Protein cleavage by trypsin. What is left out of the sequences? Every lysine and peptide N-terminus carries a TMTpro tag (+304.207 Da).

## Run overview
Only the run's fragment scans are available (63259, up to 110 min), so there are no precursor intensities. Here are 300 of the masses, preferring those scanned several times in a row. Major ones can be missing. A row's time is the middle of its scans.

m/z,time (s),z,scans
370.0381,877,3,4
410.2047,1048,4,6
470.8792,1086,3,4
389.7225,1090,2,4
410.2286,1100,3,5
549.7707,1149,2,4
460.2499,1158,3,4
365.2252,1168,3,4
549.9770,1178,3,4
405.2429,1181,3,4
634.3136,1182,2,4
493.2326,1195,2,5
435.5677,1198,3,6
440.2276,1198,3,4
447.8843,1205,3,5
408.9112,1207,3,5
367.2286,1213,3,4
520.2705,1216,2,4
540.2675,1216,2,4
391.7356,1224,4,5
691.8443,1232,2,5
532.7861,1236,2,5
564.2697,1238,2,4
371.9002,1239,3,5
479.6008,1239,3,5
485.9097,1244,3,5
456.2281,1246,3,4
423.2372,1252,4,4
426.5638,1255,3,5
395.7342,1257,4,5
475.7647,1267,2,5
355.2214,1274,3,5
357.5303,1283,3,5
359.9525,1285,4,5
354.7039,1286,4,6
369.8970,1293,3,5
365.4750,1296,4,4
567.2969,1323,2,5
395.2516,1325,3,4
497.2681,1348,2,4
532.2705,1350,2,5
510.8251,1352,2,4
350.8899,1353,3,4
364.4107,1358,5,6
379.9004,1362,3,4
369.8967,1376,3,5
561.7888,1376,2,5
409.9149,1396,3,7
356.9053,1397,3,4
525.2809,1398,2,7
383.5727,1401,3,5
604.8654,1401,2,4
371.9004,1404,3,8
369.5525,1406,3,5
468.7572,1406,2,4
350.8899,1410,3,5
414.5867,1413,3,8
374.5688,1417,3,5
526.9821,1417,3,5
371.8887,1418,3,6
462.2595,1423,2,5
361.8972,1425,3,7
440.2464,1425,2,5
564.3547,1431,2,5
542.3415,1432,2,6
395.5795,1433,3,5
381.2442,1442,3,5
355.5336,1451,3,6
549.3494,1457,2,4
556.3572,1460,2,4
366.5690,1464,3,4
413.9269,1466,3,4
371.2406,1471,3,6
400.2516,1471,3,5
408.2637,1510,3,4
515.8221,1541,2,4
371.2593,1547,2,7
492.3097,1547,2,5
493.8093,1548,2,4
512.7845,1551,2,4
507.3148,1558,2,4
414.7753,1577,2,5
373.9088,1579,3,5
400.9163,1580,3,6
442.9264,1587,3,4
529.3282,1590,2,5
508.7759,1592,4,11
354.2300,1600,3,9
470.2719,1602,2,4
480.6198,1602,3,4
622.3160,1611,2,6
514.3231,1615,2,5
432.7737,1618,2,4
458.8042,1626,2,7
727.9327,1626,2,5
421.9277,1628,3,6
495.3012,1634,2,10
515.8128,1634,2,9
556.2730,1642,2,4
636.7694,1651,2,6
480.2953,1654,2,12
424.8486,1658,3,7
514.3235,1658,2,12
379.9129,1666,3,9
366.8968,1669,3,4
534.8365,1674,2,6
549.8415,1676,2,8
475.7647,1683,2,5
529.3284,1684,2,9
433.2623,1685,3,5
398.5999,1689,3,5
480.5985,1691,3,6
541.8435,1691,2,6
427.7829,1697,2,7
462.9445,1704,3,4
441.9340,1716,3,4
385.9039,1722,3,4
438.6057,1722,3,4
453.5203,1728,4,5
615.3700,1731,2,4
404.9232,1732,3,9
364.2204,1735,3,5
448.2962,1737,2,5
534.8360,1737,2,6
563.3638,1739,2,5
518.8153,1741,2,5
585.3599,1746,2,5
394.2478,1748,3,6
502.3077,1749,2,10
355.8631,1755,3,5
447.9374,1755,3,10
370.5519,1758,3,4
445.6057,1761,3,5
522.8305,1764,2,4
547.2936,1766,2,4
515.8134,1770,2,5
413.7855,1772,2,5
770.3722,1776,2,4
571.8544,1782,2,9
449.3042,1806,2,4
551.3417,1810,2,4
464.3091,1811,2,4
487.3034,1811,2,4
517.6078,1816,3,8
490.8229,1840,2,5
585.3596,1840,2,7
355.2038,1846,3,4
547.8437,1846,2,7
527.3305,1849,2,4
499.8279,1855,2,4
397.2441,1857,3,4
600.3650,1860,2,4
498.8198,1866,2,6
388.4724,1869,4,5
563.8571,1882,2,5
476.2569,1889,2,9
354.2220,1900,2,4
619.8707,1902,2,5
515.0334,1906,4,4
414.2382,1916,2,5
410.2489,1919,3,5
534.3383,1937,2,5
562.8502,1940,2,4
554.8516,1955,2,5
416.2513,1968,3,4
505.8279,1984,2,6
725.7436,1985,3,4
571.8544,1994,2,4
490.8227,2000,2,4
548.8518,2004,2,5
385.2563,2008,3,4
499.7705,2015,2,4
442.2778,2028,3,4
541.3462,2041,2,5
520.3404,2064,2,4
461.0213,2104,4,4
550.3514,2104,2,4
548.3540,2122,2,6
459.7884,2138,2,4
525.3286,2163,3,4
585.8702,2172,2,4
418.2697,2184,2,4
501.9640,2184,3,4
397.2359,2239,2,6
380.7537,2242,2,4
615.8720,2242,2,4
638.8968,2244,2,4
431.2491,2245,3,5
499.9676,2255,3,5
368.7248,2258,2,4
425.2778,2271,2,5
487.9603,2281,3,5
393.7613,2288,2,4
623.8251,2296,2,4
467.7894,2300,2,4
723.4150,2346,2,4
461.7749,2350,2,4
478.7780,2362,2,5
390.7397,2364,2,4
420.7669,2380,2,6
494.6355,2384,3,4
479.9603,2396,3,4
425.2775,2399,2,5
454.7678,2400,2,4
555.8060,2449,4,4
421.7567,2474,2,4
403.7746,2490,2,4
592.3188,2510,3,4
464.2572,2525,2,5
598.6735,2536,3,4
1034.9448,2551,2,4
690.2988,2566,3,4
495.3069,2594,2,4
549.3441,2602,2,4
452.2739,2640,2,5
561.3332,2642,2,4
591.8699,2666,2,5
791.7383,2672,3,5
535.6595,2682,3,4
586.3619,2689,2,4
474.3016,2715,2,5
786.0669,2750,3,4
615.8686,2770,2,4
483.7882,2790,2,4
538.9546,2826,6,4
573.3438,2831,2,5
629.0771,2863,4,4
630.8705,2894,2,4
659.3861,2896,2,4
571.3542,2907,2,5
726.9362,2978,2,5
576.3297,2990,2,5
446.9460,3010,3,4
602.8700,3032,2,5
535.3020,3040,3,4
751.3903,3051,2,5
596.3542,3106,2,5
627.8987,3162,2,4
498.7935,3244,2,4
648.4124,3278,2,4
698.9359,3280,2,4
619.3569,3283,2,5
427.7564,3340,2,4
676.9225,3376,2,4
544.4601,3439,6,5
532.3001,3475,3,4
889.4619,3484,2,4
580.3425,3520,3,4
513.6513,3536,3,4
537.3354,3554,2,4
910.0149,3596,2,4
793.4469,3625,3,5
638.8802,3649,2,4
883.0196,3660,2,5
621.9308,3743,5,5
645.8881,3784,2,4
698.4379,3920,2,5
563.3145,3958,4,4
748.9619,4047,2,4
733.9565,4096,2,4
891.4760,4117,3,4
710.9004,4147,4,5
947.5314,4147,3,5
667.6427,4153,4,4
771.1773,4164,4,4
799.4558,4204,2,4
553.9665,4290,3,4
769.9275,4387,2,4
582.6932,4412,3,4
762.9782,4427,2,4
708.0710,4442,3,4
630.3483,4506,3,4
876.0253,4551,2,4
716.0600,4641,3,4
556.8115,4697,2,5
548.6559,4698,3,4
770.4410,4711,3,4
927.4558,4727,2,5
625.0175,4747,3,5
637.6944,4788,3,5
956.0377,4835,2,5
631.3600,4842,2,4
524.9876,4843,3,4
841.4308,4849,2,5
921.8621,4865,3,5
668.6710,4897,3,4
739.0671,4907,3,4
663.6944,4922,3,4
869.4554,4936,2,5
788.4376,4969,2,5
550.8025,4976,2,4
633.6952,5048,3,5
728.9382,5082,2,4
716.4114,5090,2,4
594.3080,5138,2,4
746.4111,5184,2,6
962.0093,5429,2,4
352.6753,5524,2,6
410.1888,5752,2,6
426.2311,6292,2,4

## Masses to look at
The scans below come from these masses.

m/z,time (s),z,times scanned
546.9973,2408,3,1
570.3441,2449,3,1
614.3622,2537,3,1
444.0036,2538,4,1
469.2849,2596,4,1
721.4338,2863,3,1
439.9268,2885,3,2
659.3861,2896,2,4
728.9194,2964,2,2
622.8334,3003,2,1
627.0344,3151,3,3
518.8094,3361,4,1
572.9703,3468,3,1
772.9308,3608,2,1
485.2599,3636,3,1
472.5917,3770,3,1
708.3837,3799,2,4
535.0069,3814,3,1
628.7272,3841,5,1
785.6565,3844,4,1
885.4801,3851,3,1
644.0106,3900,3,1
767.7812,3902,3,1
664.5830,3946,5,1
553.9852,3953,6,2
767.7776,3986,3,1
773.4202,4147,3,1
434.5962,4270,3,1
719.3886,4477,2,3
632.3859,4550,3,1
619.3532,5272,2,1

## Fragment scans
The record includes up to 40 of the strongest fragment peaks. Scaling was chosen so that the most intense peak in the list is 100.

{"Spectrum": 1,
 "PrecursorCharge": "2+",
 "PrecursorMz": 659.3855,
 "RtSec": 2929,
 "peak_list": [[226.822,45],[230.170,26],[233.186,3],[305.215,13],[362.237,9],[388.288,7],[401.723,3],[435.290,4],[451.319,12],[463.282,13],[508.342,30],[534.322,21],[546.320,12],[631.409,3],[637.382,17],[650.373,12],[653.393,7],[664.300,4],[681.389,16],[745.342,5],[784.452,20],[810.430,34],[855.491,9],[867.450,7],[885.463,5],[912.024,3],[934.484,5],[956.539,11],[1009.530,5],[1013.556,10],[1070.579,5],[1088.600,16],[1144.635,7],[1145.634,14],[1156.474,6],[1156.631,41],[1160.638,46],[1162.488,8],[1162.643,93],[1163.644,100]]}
Potential peptides: {"GTAFEGK": "near certain"}
Fragment assignments:
- 305.215: whole tag
- 362.237: b1
- 435.290: a2
- 451.319: y1
- 463.282: b2
- 508.342: y2
- 534.322: b3
- 637.382: y3
- 650.373: precursor-H2O(2+)
- 653.393: a4
- 681.389: b4
- 784.452: y4
- 810.430: b5
- 855.491: y5
- 867.450: b6
- 956.539: y6

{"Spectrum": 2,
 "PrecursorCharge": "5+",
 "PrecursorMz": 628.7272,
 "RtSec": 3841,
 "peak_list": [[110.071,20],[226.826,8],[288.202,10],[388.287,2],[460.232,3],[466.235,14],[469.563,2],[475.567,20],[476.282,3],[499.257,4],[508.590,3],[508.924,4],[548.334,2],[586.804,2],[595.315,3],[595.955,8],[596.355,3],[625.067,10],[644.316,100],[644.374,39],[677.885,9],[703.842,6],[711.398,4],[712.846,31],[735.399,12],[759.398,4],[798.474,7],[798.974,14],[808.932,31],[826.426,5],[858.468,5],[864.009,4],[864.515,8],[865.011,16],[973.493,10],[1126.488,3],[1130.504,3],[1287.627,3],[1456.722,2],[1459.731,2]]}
Potential peptides: {"YRQEFSGDHVFDYKDPASLTR": "near certain"}
Fragment assignments:
- 110.071: imm H
- 475.567: b9(3+)
- 476.282: y4
- 508.590: b10(3+)
- 508.924: b10(3+) M+1
- 548.334: int. KD
- 586.804: b7(2+)
- 595.955: b12(3+)
- 596.355: y8(2+)
- 644.316: b8(2+)
- 644.374: y6
- 677.885: y9(2+)
- 703.842: b9-H2O(2+)
- 711.398: int. DYK
- 712.846: b9(2+)
- 735.399: y10(2+)
- 759.398: y7
- 808.932: y11(2+)
- 826.426: int. DYKD
- 858.468: y12(2+)
- 1287.627: b8

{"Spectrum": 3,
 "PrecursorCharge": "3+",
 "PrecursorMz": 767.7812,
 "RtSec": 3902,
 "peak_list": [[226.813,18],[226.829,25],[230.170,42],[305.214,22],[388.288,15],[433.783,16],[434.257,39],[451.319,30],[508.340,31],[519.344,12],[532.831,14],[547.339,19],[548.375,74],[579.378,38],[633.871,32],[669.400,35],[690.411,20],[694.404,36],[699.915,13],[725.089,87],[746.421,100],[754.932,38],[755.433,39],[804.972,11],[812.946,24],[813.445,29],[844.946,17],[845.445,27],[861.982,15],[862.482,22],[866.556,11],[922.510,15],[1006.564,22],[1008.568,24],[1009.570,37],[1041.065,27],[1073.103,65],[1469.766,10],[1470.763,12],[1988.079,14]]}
Potential peptides: {"EKPTW[Oxidation]LEVDAGK": "very likely"}
Fragment assignments:
- 305.214: whole tag
- 433.783: b2(2+)
- 434.257: b1
- 451.319: y1
- 508.340: y2
- 532.831: b4(2+)
- 579.378: y3
- 633.871: b5(2+)
- 690.411: b6(2+)
- 694.404: y4
- 746.421: b7-NH3(2+)
- 754.932: b7(2+)
- 755.433: b7(2+) M+1
- 861.982: b9(2+)
- 862.482: b9(2+) M+1
- 866.556: b2
- 922.510: y6

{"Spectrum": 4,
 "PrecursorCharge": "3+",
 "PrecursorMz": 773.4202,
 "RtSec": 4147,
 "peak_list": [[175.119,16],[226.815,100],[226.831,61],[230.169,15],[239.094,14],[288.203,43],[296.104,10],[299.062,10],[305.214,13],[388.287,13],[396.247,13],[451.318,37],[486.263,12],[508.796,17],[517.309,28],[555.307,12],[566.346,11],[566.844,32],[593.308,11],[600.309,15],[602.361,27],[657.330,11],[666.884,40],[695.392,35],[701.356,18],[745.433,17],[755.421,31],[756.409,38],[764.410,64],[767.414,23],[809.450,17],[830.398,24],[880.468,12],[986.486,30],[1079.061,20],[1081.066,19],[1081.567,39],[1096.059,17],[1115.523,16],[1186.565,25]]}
Potential peptides: {"RLNMLTVAEGVETPEQAR": "near certain"}
Fragment assignments:
- 175.119: y1
- 305.214: whole tag
- 508.796: b6-NH3(2+)
- 517.309: b6(2+)
- 566.844: b7(2+)
- 600.309: y5
- 602.361: b8(2+)
- 666.884: b9(2+)
- 695.392: b10(2+)
- 701.356: y6
- 767.414: precursor-H2O(3+)
- 809.450: b12(2+)
- 830.398: y7
- 986.486: y9
- 1115.523: y10
- 1186.565: y11

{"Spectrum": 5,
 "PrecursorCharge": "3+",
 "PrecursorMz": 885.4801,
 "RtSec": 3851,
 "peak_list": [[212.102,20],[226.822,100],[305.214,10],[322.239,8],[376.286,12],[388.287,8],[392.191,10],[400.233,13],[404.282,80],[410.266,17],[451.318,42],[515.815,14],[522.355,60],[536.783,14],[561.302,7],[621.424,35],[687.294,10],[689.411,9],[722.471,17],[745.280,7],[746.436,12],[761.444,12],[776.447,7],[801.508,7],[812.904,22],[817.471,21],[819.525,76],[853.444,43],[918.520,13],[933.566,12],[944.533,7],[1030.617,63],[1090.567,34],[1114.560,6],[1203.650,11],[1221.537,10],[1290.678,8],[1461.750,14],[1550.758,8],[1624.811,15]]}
Potential peptides: {"VPTGSATGDLSGNYPNPTVAK": "near certain"}
Fragment assignments:
- 212.102: int. PN
- 305.214: whole tag
- 376.286: a1
- 404.282: b1
- 410.266: y5(2+)
- 451.318: y1
- 515.815: y7(2+)
- 522.355: y2
- 621.424: y3
- 722.471: y4
- 746.436: b5
- 801.508: y5-H2O
- 817.471: b6
- 819.525: y5
- 918.520: b7
- 933.566: y6
- 1030.617: y7
- 1090.567: b9
- 1203.650: b10
- 1290.678: b11
- 1461.750: b13
- 1624.811: b14

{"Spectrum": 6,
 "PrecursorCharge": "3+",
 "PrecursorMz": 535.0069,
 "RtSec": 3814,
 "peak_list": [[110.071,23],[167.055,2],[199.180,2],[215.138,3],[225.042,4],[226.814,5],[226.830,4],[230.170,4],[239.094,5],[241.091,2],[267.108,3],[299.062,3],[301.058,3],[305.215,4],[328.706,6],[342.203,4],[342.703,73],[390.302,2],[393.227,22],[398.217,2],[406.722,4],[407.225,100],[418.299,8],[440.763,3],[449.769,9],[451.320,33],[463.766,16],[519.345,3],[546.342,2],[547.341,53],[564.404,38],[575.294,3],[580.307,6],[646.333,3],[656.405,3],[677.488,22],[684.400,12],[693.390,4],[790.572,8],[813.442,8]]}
Potential peptides: {"IEHEIIIK": "near certain"}
Fragment assignments:
- 110.071: imm H
- 267.108: int. EH
- 305.215: whole tag
- 342.703: b3(2+)
- 390.302: a1
- 398.217: b4-H2O(2+)
- 407.225: b4(2+)
- 418.299: b1
- 451.320: y1
- 463.766: b5(2+)
- 519.345: a2
- 547.341: b2
- 564.404: y2
- 656.405: a3
- 677.488: y3
- 684.400: b3
- 790.572: y4
- 813.442: b4

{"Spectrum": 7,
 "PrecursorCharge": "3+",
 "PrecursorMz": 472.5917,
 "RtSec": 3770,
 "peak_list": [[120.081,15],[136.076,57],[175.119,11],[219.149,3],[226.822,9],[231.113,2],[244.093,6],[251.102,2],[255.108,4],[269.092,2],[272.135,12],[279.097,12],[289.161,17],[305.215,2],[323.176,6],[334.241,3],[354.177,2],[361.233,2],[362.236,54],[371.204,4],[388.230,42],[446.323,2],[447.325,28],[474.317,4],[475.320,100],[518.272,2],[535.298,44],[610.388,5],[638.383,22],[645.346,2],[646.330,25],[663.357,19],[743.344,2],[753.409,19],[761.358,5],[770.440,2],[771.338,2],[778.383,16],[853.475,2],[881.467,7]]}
Potential peptides: {"GIYDQFVNR": "near certain"}
Fragment assignments:
- 120.081: imm F
- 136.076: imm Y
- 175.119: y1
- 244.093: int. DQ
- 251.102: int. YD-CO
- 272.135: y2-NH3
- 279.097: int. YD
- 289.161: y2
- 305.215: whole tag
- 334.241: a1
- 362.236: b1
- 371.204: y3-NH3
- 388.230: y3
- 447.325: a2
- 475.320: b2
- 518.272: y4-NH3
- 535.298: y4
- 610.388: a3
- 638.383: b3
- 646.330: y5-NH3
- 663.357: y5
- 753.409: b4
- 761.358: y6-NH3
- 778.383: y6
- 853.475: a5
- 881.467: b5

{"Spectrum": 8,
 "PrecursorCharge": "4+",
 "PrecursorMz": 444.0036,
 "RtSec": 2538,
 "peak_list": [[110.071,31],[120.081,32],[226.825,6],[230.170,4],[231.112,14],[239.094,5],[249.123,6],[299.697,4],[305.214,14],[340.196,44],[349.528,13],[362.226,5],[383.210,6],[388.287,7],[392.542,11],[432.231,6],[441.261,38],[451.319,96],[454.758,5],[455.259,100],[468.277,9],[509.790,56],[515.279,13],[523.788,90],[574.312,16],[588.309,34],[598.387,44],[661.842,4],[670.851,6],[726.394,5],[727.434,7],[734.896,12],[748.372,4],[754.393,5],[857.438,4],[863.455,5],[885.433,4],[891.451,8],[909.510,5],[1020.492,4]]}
Potential peptides: {"YVRGEHEFK": "near certain"}
Fragment assignments:
- 110.071: imm H
- 120.081: imm F
- 299.697: y2(2+)
- 305.214: whole tag
- 349.528: b6(3+)
- 362.226: b3(2+)
- 392.542: b7(3+)
- 451.319: y1
- 455.259: b5(2+)
- 468.277: b1
- 515.279: b6-NH3(2+)
- 523.788: b6(2+)
- 588.309: b7(2+)
- 598.387: y2
- 661.842: b8(2+)
- 727.434: y3
- 909.510: b5

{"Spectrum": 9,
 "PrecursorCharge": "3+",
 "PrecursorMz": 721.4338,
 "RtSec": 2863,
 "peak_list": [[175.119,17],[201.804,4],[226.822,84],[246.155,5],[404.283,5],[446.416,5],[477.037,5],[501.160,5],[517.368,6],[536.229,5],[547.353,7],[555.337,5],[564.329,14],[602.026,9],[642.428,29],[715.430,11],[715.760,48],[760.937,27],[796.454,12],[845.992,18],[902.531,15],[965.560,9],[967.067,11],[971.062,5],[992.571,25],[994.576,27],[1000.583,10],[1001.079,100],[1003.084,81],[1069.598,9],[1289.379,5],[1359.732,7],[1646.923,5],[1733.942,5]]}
Potential peptides: {"REAKPTNDAVLIAR": "near certain"}
Fragment assignments:
- 175.119: y1
- 246.155: y2
- 547.353: b4(2+)
- 642.428: y6
- 715.430: precursor-H2O(3+)
- 715.760: precursor-NH3(3+)
- 760.937: b8(2+)
- 796.454: b9(2+)
- 845.992: b10(2+)
- 902.531: b11(2+)
- 1069.598: y10

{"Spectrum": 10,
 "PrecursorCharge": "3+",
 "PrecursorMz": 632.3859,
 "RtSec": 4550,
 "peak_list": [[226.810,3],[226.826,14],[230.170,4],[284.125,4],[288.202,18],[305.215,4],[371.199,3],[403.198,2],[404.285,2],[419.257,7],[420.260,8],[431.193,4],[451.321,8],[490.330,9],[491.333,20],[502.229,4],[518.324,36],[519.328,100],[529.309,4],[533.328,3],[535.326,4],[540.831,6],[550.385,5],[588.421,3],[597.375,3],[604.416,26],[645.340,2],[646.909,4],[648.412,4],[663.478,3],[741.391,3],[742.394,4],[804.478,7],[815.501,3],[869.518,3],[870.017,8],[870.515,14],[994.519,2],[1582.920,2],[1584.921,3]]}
Potential peptides: {"EKVDLVISDLR": "very likely"}
Fragment assignments:
- 288.202: y2
- 305.215: whole tag
- 540.831: b4(2+)
- 597.375: b5(2+)
- 646.909: b6(2+)
- 804.478: b9(2+)
- 815.501: y7

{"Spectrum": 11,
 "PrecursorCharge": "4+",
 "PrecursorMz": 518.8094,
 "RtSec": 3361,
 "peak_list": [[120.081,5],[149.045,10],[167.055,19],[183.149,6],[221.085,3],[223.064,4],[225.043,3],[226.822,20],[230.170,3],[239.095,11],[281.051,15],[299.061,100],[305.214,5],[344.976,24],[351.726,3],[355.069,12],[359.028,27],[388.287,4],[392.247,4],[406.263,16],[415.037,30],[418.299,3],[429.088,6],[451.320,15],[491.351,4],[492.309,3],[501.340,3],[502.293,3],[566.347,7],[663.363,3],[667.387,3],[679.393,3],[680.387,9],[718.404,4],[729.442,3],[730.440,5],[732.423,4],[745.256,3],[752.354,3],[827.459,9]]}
Potential peptides: {"IDNALEKNDK": "very likely"}
Fragment assignments:
- 305.214: whole tag
- 418.299: b1
- 451.320: y1
- 566.347: y2
- 663.363: y3-NH3
- 680.387: y3
- 718.404: b4

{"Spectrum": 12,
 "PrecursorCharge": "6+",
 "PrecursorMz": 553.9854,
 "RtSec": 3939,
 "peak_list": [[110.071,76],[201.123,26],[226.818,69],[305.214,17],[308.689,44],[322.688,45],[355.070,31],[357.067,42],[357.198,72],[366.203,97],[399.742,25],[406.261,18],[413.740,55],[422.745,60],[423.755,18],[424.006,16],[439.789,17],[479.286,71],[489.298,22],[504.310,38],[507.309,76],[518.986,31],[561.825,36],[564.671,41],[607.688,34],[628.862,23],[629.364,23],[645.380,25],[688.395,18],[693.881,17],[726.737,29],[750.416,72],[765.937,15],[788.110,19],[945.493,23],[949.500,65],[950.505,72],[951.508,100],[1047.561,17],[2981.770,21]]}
Potential peptides: {"TTHSLLIADELEHKDEASLKR": "near certain"}
Fragment assignments:
- 110.071: imm H
- 201.123: int. SL
- 305.214: whole tag
- 322.688: b3(2+)
- 357.198: b4-H2O(2+)
- 366.203: b4(2+)
- 406.261: b1
- 413.740: b5-H2O(2+)
- 422.745: b5(2+)
- 439.789: y5(2+)
- 479.286: b6(2+)
- 489.298: b2-H2O
- 504.310: y6(2+)
- 507.309: b2
- 518.986: y8(3+)
- 561.825: y7(2+)
- 564.671: y9(3+)
- 607.688: y10(3+)
- 628.862: b9(2+)
- 629.364: b9(2+) M+1
- 645.380: y11(3+)
- 688.395: y12(3+)
- 726.737: y13(3+)
- 750.416: y14(3+)
- 788.110: y15(3+)

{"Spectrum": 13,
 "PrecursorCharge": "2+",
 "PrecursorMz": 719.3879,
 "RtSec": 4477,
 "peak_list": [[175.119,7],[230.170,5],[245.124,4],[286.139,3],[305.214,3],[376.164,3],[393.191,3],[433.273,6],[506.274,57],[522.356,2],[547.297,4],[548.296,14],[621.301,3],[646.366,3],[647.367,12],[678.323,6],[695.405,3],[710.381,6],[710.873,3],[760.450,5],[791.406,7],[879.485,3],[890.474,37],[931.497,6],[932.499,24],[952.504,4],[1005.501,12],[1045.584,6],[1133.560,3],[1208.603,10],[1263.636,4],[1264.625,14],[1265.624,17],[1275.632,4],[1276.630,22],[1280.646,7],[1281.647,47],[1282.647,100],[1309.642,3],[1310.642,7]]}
Potential peptides: {"QDVLGDLMSR": "near certain"}
Fragment assignments:
- 175.119: y1
- 245.124: y2-NH3
- 286.139: int. LGD
- 305.214: whole tag
- 376.164: y3-NH3
- 393.191: y3
- 433.273: b1
- 506.274: y4
- 548.296: b2
- 621.301: y5
- 647.367: b3
- 678.323: y6
- 710.381: precursor-H2O(2+)
- 710.873: precursor-NH3(2+)
- 760.450: b4
- 791.406: y7
- 890.474: y8
- 932.499: b6
- 1005.501: y9
- 1045.584: b7

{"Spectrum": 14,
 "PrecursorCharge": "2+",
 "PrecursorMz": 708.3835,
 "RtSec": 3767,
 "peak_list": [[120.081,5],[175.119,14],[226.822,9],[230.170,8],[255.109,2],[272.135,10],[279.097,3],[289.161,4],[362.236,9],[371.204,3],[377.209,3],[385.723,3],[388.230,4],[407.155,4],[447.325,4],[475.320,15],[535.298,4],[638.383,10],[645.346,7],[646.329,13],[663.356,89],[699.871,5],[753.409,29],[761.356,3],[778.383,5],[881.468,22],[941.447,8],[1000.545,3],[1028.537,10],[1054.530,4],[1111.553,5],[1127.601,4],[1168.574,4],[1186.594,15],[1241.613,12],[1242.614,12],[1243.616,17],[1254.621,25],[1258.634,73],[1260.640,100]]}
The same neutral mass as scan 7, in a different charge state and at about the same time. Recurring here: that scan's b4, b5, y1, y2, y3, y4, y5 and y6.
Potential peptides: {"GIYDQFVNR": "near certain"}
Fragment assignments:
- 120.081: imm F
- 175.119: y1
- 272.135: y2-NH3
- 279.097: int. YD
- 289.161: y2
- 362.236: b1
- 371.204: y3-NH3
- 388.230: y3
- 407.155: int. YDQ
- 447.325: a2
- 475.320: b2
- 535.298: y4
- 638.383: b3
- 646.329: y5-NH3
- 663.356: y5
- 699.871: precursor-NH3(2+)
- 753.409: b4
- 761.356: y6-NH3
- 778.383: y6
- 881.468: b5
- 941.447: y7
- 1000.545: a6
- 1028.537: b6
- 1054.530: y8
- 1127.601: b7

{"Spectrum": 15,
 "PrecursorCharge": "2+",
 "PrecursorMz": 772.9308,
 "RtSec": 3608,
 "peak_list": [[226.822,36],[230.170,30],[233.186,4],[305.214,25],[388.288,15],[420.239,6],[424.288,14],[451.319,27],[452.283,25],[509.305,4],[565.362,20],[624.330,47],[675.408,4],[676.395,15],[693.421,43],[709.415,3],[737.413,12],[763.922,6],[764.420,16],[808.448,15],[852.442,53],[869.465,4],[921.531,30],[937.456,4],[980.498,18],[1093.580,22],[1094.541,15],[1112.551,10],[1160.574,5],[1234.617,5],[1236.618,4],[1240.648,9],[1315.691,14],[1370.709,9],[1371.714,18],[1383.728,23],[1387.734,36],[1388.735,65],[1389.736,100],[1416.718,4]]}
Potential peptides: {"FGDLDQNK": "near certain"}
Fragment assignments:
- 305.214: whole tag
- 424.288: a1
- 451.319: y1
- 452.283: b1
- 509.305: b2
- 565.362: y2
- 624.330: b3
- 675.408: y3-H2O
- 676.395: y3-NH3
- 693.421: y3
- 709.415: a4
- 737.413: b4
- 763.922: precursor-H2O(2+)
- 764.420: precursor-NH3(2+)
- 808.448: y4
- 852.442: b5
- 921.531: y5
- 980.498: b6
- 1093.580: y7
- 1094.541: b7

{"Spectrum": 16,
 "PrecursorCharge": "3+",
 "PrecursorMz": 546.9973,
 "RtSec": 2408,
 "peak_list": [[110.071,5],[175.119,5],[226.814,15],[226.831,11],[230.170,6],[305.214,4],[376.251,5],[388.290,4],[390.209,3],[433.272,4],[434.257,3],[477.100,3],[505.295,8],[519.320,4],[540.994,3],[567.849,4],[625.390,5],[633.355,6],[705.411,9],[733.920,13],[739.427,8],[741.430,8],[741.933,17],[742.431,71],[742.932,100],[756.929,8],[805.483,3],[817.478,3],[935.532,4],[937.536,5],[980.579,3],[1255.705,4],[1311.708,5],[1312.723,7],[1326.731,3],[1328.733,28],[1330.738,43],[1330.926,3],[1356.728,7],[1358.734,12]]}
Potential peptides: {"AEQALKQSR": "very likely"}
Fragment assignments:
- 175.119: y1
- 305.214: whole tag
- 376.251: b1
- 390.209: y3
- 505.295: b2
- 540.994: precursor-H2O(3+)
- 567.849: y7(2+)
- 625.390: b6(2+)
- 633.355: b3
- 805.483: y4-NH3
- 817.478: b5

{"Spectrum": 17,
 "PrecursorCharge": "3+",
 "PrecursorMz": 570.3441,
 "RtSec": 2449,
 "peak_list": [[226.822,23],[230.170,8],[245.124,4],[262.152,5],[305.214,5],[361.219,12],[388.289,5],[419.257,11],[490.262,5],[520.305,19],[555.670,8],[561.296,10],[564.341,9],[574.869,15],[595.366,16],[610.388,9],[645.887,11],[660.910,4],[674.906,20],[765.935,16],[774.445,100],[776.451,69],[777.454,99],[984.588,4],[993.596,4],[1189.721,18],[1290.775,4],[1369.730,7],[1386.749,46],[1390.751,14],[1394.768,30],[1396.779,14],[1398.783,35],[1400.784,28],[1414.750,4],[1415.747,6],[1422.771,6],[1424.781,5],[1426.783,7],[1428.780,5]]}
Potential peptides: {"NTPVKAEVSR": "near certain"}
Fragment assignments:
- 245.124: y2-NH3
- 262.152: y2
- 305.214: whole tag
- 361.219: y3
- 419.257: b1
- 490.262: y4
- 520.305: b2
- 561.296: y5
- 564.341: precursor-H2O(3+)
- 574.869: b5(2+)
- 595.366: y8(2+)
- 610.388: b6(2+)
- 645.887: y9(2+)
- 674.906: b7(2+)
- 993.596: y6
- 1189.721: y8
- 1290.775: y9

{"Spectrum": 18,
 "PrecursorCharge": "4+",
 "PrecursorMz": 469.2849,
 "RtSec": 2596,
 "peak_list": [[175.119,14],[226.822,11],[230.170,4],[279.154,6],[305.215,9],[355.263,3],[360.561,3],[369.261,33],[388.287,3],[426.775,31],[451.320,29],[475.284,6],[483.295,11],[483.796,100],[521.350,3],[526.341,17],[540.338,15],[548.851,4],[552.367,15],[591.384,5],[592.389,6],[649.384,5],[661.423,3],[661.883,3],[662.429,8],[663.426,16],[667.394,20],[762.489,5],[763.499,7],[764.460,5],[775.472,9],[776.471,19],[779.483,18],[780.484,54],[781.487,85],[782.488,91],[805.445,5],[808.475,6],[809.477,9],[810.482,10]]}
Potential peptides: {"KN[Deamidated]NLQDTK": "very likely", "KNN[Deamidated]LQDTK": "long shot"}
Fragment assignments, assuming the first:
- 305.215: whole tag
- 369.261: b1(2+)
- 426.775: b2(2+)
- 451.320: y1
- 475.284: b3-NH3(2+)
- 483.796: b3(2+)
- 540.338: b4(2+)
- 552.367: y2
- 649.384: y3-H2O
- 661.883: b6(2+)
- 667.394: y3

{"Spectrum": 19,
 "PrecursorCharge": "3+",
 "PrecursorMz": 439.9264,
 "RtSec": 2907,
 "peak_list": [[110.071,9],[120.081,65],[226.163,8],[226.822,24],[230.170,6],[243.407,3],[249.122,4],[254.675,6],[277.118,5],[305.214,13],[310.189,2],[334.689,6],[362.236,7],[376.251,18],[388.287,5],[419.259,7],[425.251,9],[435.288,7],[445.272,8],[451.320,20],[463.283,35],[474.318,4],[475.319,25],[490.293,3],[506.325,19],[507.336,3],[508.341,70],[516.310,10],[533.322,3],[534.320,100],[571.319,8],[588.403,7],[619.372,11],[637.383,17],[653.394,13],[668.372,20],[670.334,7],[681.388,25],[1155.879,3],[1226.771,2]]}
Same neutral mass as scan 1, in a different charge state and at about the same time. Recurring here: scan 1's b1, b2, b3, b4, y1, y2 and y3.
Potential peptides: {"GTAFEGK": "near certain"}
Fragment assignments:
- 120.081: imm F
- 226.163: y1(2+)
- 249.122: int. FE-CO
- 254.675: y2(2+)
- 277.118: int. FE
- 305.214: whole tag
- 310.189: y3-H2O(2+)
- 362.236: b1
- 435.288: a2
- 445.272: b2-H2O
- 451.320: y1
- 463.283: b2
- 506.325: a3
- 508.341: y2
- 516.310: b3-H2O
- 534.320: b3
- 619.372: y3-H2O
- 637.383: y3
- 653.394: a4
- 681.388: b4

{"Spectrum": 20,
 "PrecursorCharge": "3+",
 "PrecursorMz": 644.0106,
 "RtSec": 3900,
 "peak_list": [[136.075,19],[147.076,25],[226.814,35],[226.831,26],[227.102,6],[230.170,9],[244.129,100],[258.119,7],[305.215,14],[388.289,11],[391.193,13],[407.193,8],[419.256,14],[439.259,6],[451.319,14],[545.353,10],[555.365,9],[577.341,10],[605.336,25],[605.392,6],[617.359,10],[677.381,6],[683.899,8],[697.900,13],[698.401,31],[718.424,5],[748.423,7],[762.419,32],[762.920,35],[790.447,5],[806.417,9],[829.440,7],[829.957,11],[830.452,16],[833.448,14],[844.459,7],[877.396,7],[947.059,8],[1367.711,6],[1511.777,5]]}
Potential peptides: {"NWIDKEEYPQ": "near certain"}
Fragment assignments:
- 136.075: imm Y
- 147.076: y1
- 227.102: y2-NH3
- 244.129: y2
- 305.215: whole tag
- 407.193: y3
- 419.256: b1
- 577.341: a2
- 605.336: b2
- 677.381: int. DKE
- 697.900: b6(2+)
- 718.424: b3
- 762.419: b7(2+)
- 762.920: b7(2+) M+1
- 806.417: int. DKEE
- 833.448: b4
- 1511.777: y9

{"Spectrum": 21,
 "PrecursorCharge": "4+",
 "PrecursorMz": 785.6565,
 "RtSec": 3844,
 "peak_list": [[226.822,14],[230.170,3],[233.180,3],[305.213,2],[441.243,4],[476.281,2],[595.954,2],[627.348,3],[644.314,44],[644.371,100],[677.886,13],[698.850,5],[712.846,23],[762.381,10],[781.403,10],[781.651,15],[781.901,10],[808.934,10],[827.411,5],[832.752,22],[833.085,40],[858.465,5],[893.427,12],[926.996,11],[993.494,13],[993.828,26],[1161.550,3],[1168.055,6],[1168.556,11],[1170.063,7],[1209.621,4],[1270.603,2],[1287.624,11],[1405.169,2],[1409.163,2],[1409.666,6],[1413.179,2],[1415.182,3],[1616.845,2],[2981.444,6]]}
The same neutral mass as scan 2, at another charge and at about the same time. Shared peaks include scan 2's b8(2+), b9(2+), b12(3+), y4, y6, y9(2+), y11(2+) and y12(2+).
Potential peptides: {"YRQEFSGDHVFDYKDPASLTR": "very likely"}
Fragment assignments:
- 305.213: whole tag
- 441.243: b4(2+)
- 476.281: y4
- 595.954: b12(3+)
- 627.348: y6-NH3
- 644.314: b8(2+)
- 644.371: y6
- 677.886: y9(2+)
- 712.846: b9(2+)
- 762.381: b10(2+)
- 781.403: precursor-NH3(4+)
- 781.651: precursor-NH3(4+) M+1
- 781.901: precursor-NH3(4+) M+2
- 808.934: y11(2+)
- 832.752: b15(3+)
- 833.085: b15(3+) M+1
- 858.465: y12(2+)
- 893.427: b12(2+)
- 926.996: y13(2+)
- 1270.603: b8-NH3
- 1287.624: b8
- 1616.845: y11

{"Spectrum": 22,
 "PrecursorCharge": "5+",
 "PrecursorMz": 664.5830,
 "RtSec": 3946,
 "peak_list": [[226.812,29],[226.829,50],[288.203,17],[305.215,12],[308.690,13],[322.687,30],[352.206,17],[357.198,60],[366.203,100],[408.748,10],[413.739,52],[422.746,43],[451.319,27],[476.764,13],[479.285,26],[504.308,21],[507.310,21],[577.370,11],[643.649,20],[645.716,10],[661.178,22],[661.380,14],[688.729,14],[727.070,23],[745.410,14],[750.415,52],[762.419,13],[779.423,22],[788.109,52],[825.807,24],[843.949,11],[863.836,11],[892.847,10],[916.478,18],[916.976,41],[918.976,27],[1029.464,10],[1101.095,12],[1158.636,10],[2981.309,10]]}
Same neutral mass as scan 12, in a different charge state and at about the same time. Recurring here: that scan's b2, b3(2+), b4(2+), b5(2+), b6(2+), y6(2+), y14(3+) and y15(3+).
Potential peptides: {"TTHSLLIADELEHKDEASLKR": "very likely"}
Fragment assignments:
- 305.215: whole tag
- 322.687: b3(2+)
- 357.198: b4-H2O(2+)
- 366.203: b4(2+)
- 413.739: b5-H2O(2+)
- 422.746: b5(2+)
- 479.285: b6(2+)
- 504.308: y6(2+)
- 507.310: b2
- 661.178: precursor-NH3(5+)
- 661.380: precursor-NH3(5+) M+1
- 750.415: y14(3+)
- 788.109: y15(3+)
- 825.807: y16(3+)

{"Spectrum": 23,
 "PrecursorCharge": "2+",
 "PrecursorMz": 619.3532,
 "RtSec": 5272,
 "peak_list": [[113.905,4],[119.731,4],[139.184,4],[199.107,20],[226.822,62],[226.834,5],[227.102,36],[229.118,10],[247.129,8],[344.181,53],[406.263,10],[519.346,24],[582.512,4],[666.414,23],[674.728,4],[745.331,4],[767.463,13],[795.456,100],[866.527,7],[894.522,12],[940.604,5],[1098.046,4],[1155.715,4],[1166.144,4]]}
Potential peptides: {"TLFEVPEV": "near certain"}
Fragment assignments:
- 199.107: int. PE-CO
- 227.102: int. PE
- 229.118: y2-H2O
- 247.129: y2
- 344.181: y3
- 406.263: b1
- 519.346: b2
- 666.414: b3
- 767.463: a4
- 795.456: b4
- 866.527: a5
- 894.522: b5

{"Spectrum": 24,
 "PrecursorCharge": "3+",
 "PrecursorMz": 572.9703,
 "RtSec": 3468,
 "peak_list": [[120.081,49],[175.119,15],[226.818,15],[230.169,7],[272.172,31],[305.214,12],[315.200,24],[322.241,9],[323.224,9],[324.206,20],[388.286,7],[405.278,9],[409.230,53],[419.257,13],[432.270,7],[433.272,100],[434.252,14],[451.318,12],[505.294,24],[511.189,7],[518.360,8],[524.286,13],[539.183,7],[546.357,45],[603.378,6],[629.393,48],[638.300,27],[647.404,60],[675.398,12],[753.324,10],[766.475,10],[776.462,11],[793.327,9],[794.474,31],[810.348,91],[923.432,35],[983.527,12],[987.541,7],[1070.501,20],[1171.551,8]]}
Potential peptides: {"QITFLGDNDHPR": "very likely"}
Fragment assignments:
- 120.081: imm F
- 175.119: y1
- 272.172: y2
- 305.214: whole tag
- 405.278: a1
- 409.230: y3
- 433.272: b1
- 518.360: a2
- 546.357: b2
- 629.393: b3-H2O
- 638.300: y5
- 647.404: b3
- 753.324: y6
- 766.475: a4
- 776.462: b4-H2O
- 793.327: y7-NH3
- 794.474: b4
- 810.348: y7
- 923.432: y8
- 1070.501: y9
- 1171.551: y10

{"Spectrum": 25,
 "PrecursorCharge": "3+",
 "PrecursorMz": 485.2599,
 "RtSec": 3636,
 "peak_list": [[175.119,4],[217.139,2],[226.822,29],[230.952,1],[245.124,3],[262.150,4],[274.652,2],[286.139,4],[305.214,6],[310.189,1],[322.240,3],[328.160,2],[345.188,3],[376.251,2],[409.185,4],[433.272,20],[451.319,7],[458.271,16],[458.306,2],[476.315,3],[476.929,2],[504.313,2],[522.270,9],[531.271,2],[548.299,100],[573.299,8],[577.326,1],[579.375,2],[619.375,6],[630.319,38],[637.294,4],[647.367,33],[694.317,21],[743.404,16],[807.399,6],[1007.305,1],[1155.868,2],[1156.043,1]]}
Against scan 13, this peptide measures about 16.00 Da heavier. Recurring here: that scan's b1, b2, b3 and y1. Shifted by that mass: that scan's y3 to 409.185, y4 to 522.270, y5 to 637.294, y6 to 694.317, y7 to 807.399.
Potential peptides: {"QDVLGDLM[Oxidation]SR": "near certain"}
Fragment assignments:
- 175.119: y1
- 245.124: y2-NH3
- 262.150: y2
- 286.139: int. LGD
- 305.214: whole tag
- 345.188: y3-CH4SO
- 409.185: y3
- 433.272: b1
- 458.271: y4-CH4SO
- 522.270: y4
- 531.271: b2-NH3
- 548.299: b2
- 573.299: y5-CH4SO
- 619.375: a3
- 630.319: y6-CH4SO
- 637.294: y5
- 647.367: b3
- 694.317: y6
- 743.404: y7-CH4SO
- 807.399: y7

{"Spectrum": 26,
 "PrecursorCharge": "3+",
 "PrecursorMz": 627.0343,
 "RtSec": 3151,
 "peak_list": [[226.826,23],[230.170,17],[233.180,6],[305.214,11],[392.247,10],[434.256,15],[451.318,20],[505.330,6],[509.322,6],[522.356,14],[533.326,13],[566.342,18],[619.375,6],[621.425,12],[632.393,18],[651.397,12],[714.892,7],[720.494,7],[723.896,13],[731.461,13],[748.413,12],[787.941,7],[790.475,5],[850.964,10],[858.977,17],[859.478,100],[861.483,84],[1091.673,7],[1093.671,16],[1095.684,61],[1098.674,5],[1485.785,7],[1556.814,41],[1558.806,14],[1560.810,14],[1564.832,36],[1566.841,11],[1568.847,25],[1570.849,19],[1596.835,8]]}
Potential peptides: {"SINENPLRAEK": "very likely"}
Fragment assignments:
- 305.214: whole tag
- 392.247: b1
- 451.318: y1
- 505.330: b2
- 509.322: y6(2+)
- 566.342: y7(2+)
- 619.375: b3
- 651.397: y3
- 714.892: b10(2+)
- 748.413: b4
- 790.475: y4-NH3

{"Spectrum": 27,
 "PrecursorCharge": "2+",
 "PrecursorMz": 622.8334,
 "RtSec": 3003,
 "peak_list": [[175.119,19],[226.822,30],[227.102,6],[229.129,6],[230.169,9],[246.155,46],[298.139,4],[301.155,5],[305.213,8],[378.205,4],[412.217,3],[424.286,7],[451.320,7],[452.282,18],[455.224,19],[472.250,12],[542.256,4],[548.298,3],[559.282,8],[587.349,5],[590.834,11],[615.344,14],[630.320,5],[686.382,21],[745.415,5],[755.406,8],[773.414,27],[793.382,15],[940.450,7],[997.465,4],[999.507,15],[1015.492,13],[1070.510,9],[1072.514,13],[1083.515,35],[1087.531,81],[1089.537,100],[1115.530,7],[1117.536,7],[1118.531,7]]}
Potential peptides: {"FYASPEAR": "near certain"}
Fragment assignments:
- 175.119: y1
- 229.129: y2-NH3
- 246.155: y2
- 298.139: int. PEA
- 305.213: whole tag
- 424.286: a1
- 452.282: b1
- 455.224: y4-NH3
- 472.250: y4
- 542.256: y5-NH3
- 559.282: y5
- 587.349: a2
- 615.344: b2
- 630.320: y6
- 686.382: b3
- 745.415: a4
- 755.406: b4-H2O
- 773.414: b4
- 793.382: y7
- 999.507: b6

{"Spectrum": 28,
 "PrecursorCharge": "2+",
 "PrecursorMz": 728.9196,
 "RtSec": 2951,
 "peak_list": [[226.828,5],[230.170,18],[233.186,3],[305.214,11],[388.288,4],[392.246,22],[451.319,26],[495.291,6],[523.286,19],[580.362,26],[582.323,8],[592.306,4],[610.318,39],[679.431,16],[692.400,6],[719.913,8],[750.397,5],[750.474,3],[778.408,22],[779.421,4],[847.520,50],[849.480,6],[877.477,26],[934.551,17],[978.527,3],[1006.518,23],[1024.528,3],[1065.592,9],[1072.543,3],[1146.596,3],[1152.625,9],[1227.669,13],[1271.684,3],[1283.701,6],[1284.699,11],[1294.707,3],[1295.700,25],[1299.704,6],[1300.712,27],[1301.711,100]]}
Potential peptides: {"SMSPAVEK": "near certain"}
Fragment assignments:
- 305.214: whole tag
- 392.246: b1
- 451.319: y1
- 495.291: a2
- 523.286: b2
- 580.362: y2
- 582.323: a3
- 592.306: b3-H2O
- 610.318: b3
- 679.431: y3
- 719.913: precursor-H2O(2+)
- 750.474: y4
- 778.408: b5
- 847.520: y5
- 849.480: a6
- 877.477: b6
- 934.551: y6
- 978.527: a7
- 1006.518: b7
- 1065.592: y7

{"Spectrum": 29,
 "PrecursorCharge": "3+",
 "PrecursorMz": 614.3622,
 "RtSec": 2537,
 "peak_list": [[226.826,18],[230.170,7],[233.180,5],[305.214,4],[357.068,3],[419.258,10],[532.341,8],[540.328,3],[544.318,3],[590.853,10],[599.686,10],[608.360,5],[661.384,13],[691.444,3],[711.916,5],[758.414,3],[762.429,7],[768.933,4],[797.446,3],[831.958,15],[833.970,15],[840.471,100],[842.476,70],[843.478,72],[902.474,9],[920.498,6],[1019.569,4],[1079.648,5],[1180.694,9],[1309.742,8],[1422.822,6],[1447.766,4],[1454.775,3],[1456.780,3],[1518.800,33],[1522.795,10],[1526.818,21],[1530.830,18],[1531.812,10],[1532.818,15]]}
Potential peptides: {"NLETGTVNTKR": "near certain"}
Fragment assignments:
- 305.214: whole tag
- 419.258: b1
- 532.341: b2
- 540.328: y7(2+)
- 590.853: y8(2+)
- 608.360: precursor-H2O(3+)
- 661.384: b3
- 691.444: y3-NH3
- 711.916: y10(2+)
- 762.429: b4
- 920.498: b6
- 1019.569: b7
- 1079.648: y7
- 1180.694: y8
- 1309.742: y9
- 1422.822: y10

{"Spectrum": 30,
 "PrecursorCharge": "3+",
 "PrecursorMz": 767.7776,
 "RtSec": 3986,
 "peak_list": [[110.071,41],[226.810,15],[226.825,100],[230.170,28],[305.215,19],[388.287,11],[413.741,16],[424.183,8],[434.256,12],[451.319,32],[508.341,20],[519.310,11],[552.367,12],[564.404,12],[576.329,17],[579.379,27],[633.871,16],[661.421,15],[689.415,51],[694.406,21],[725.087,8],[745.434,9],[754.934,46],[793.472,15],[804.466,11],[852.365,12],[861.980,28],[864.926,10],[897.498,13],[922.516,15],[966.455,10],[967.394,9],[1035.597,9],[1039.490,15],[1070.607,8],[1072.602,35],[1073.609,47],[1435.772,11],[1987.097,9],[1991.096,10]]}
The same precursor as scan 3. Shared peaks include scan 3's b5(2+), b7(2+), b9(2+), y1, y2, y3, y4 and y6.
Potential peptides: {"EKPTW[Oxidation]LEVDAGK": "likely", "EKP[Oxidation]TWLEVDAGK": "long shot"}
Fragment assignments, assuming the first:
- 305.215: whole tag
- 434.256: b1
- 451.319: y1
- 508.341: y2
- 579.379: y3
- 633.871: b5(2+)
- 694.406: y4
- 754.934: b7(2+)
- 793.472: y5
- 804.466: b8(2+)
- 861.980: b9(2+)
- 897.498: b10(2+)
- 922.516: y6
- 1035.597: y7
- 1435.772: y10

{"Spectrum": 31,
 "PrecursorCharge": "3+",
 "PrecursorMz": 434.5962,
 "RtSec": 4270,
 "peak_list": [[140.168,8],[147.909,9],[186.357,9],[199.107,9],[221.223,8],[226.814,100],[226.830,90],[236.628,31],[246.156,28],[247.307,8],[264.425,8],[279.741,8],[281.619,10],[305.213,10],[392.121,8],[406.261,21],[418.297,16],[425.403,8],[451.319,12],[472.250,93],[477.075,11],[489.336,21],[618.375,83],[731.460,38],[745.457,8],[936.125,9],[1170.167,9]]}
Potential peptides: {"LAELVPEAR": "near certain"}
Fragment assignments:
- 236.628: y4(2+)
- 246.156: y2
- 305.213: whole tag
- 418.297: b1
- 472.250: y4
- 489.336: b2
- 618.375: b3
- 731.460: b4

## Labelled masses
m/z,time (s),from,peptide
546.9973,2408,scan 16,AEQALKQSR
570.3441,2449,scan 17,NTPVKAEVSR
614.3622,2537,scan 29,NLETGTVNTKR
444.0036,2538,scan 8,YVRGEHEFK
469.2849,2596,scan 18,KN[Deamidated]NLQDTK (site uncertain)
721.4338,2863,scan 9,REAKPTNDAVLIAR
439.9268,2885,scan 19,GTAFEGK
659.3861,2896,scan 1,GTAFEGK
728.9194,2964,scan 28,SMSPAVEK
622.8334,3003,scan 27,FYASPEAR
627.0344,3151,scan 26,SINENPLRAEK
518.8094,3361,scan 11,IDNALEKNDK
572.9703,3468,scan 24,QITFLGDNDHPR
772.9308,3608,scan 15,FGDLDQNK
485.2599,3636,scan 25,QDVLGDLM[Oxidation]SR
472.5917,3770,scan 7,GIYDQFVNR
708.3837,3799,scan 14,GIYDQFVNR
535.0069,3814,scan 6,IEHEIIIK
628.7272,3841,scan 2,YRQEFSGDHVFDYKDPASLTR
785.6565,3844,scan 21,YRQEFSGDHVFDYKDPASLTR
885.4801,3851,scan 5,VPTGSATGDLSGNYPNPTVAK
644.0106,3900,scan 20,NWIDKEEYPQ
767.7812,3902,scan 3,EKPTW[Oxidation]LEVDAGK
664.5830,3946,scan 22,TTHSLLIADELEHKDEASLKR
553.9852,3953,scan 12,TTHSLLIADELEHKDEASLKR
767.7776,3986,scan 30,EKPTW[Oxidation]LEVDAGK (uncertain)
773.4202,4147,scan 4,RLNMLTVAEGVETPEQAR
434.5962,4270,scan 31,LAELVPEAR
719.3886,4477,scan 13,QDVLGDLMSR
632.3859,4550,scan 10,EKVDLVISDLR
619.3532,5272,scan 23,TLFEVPEV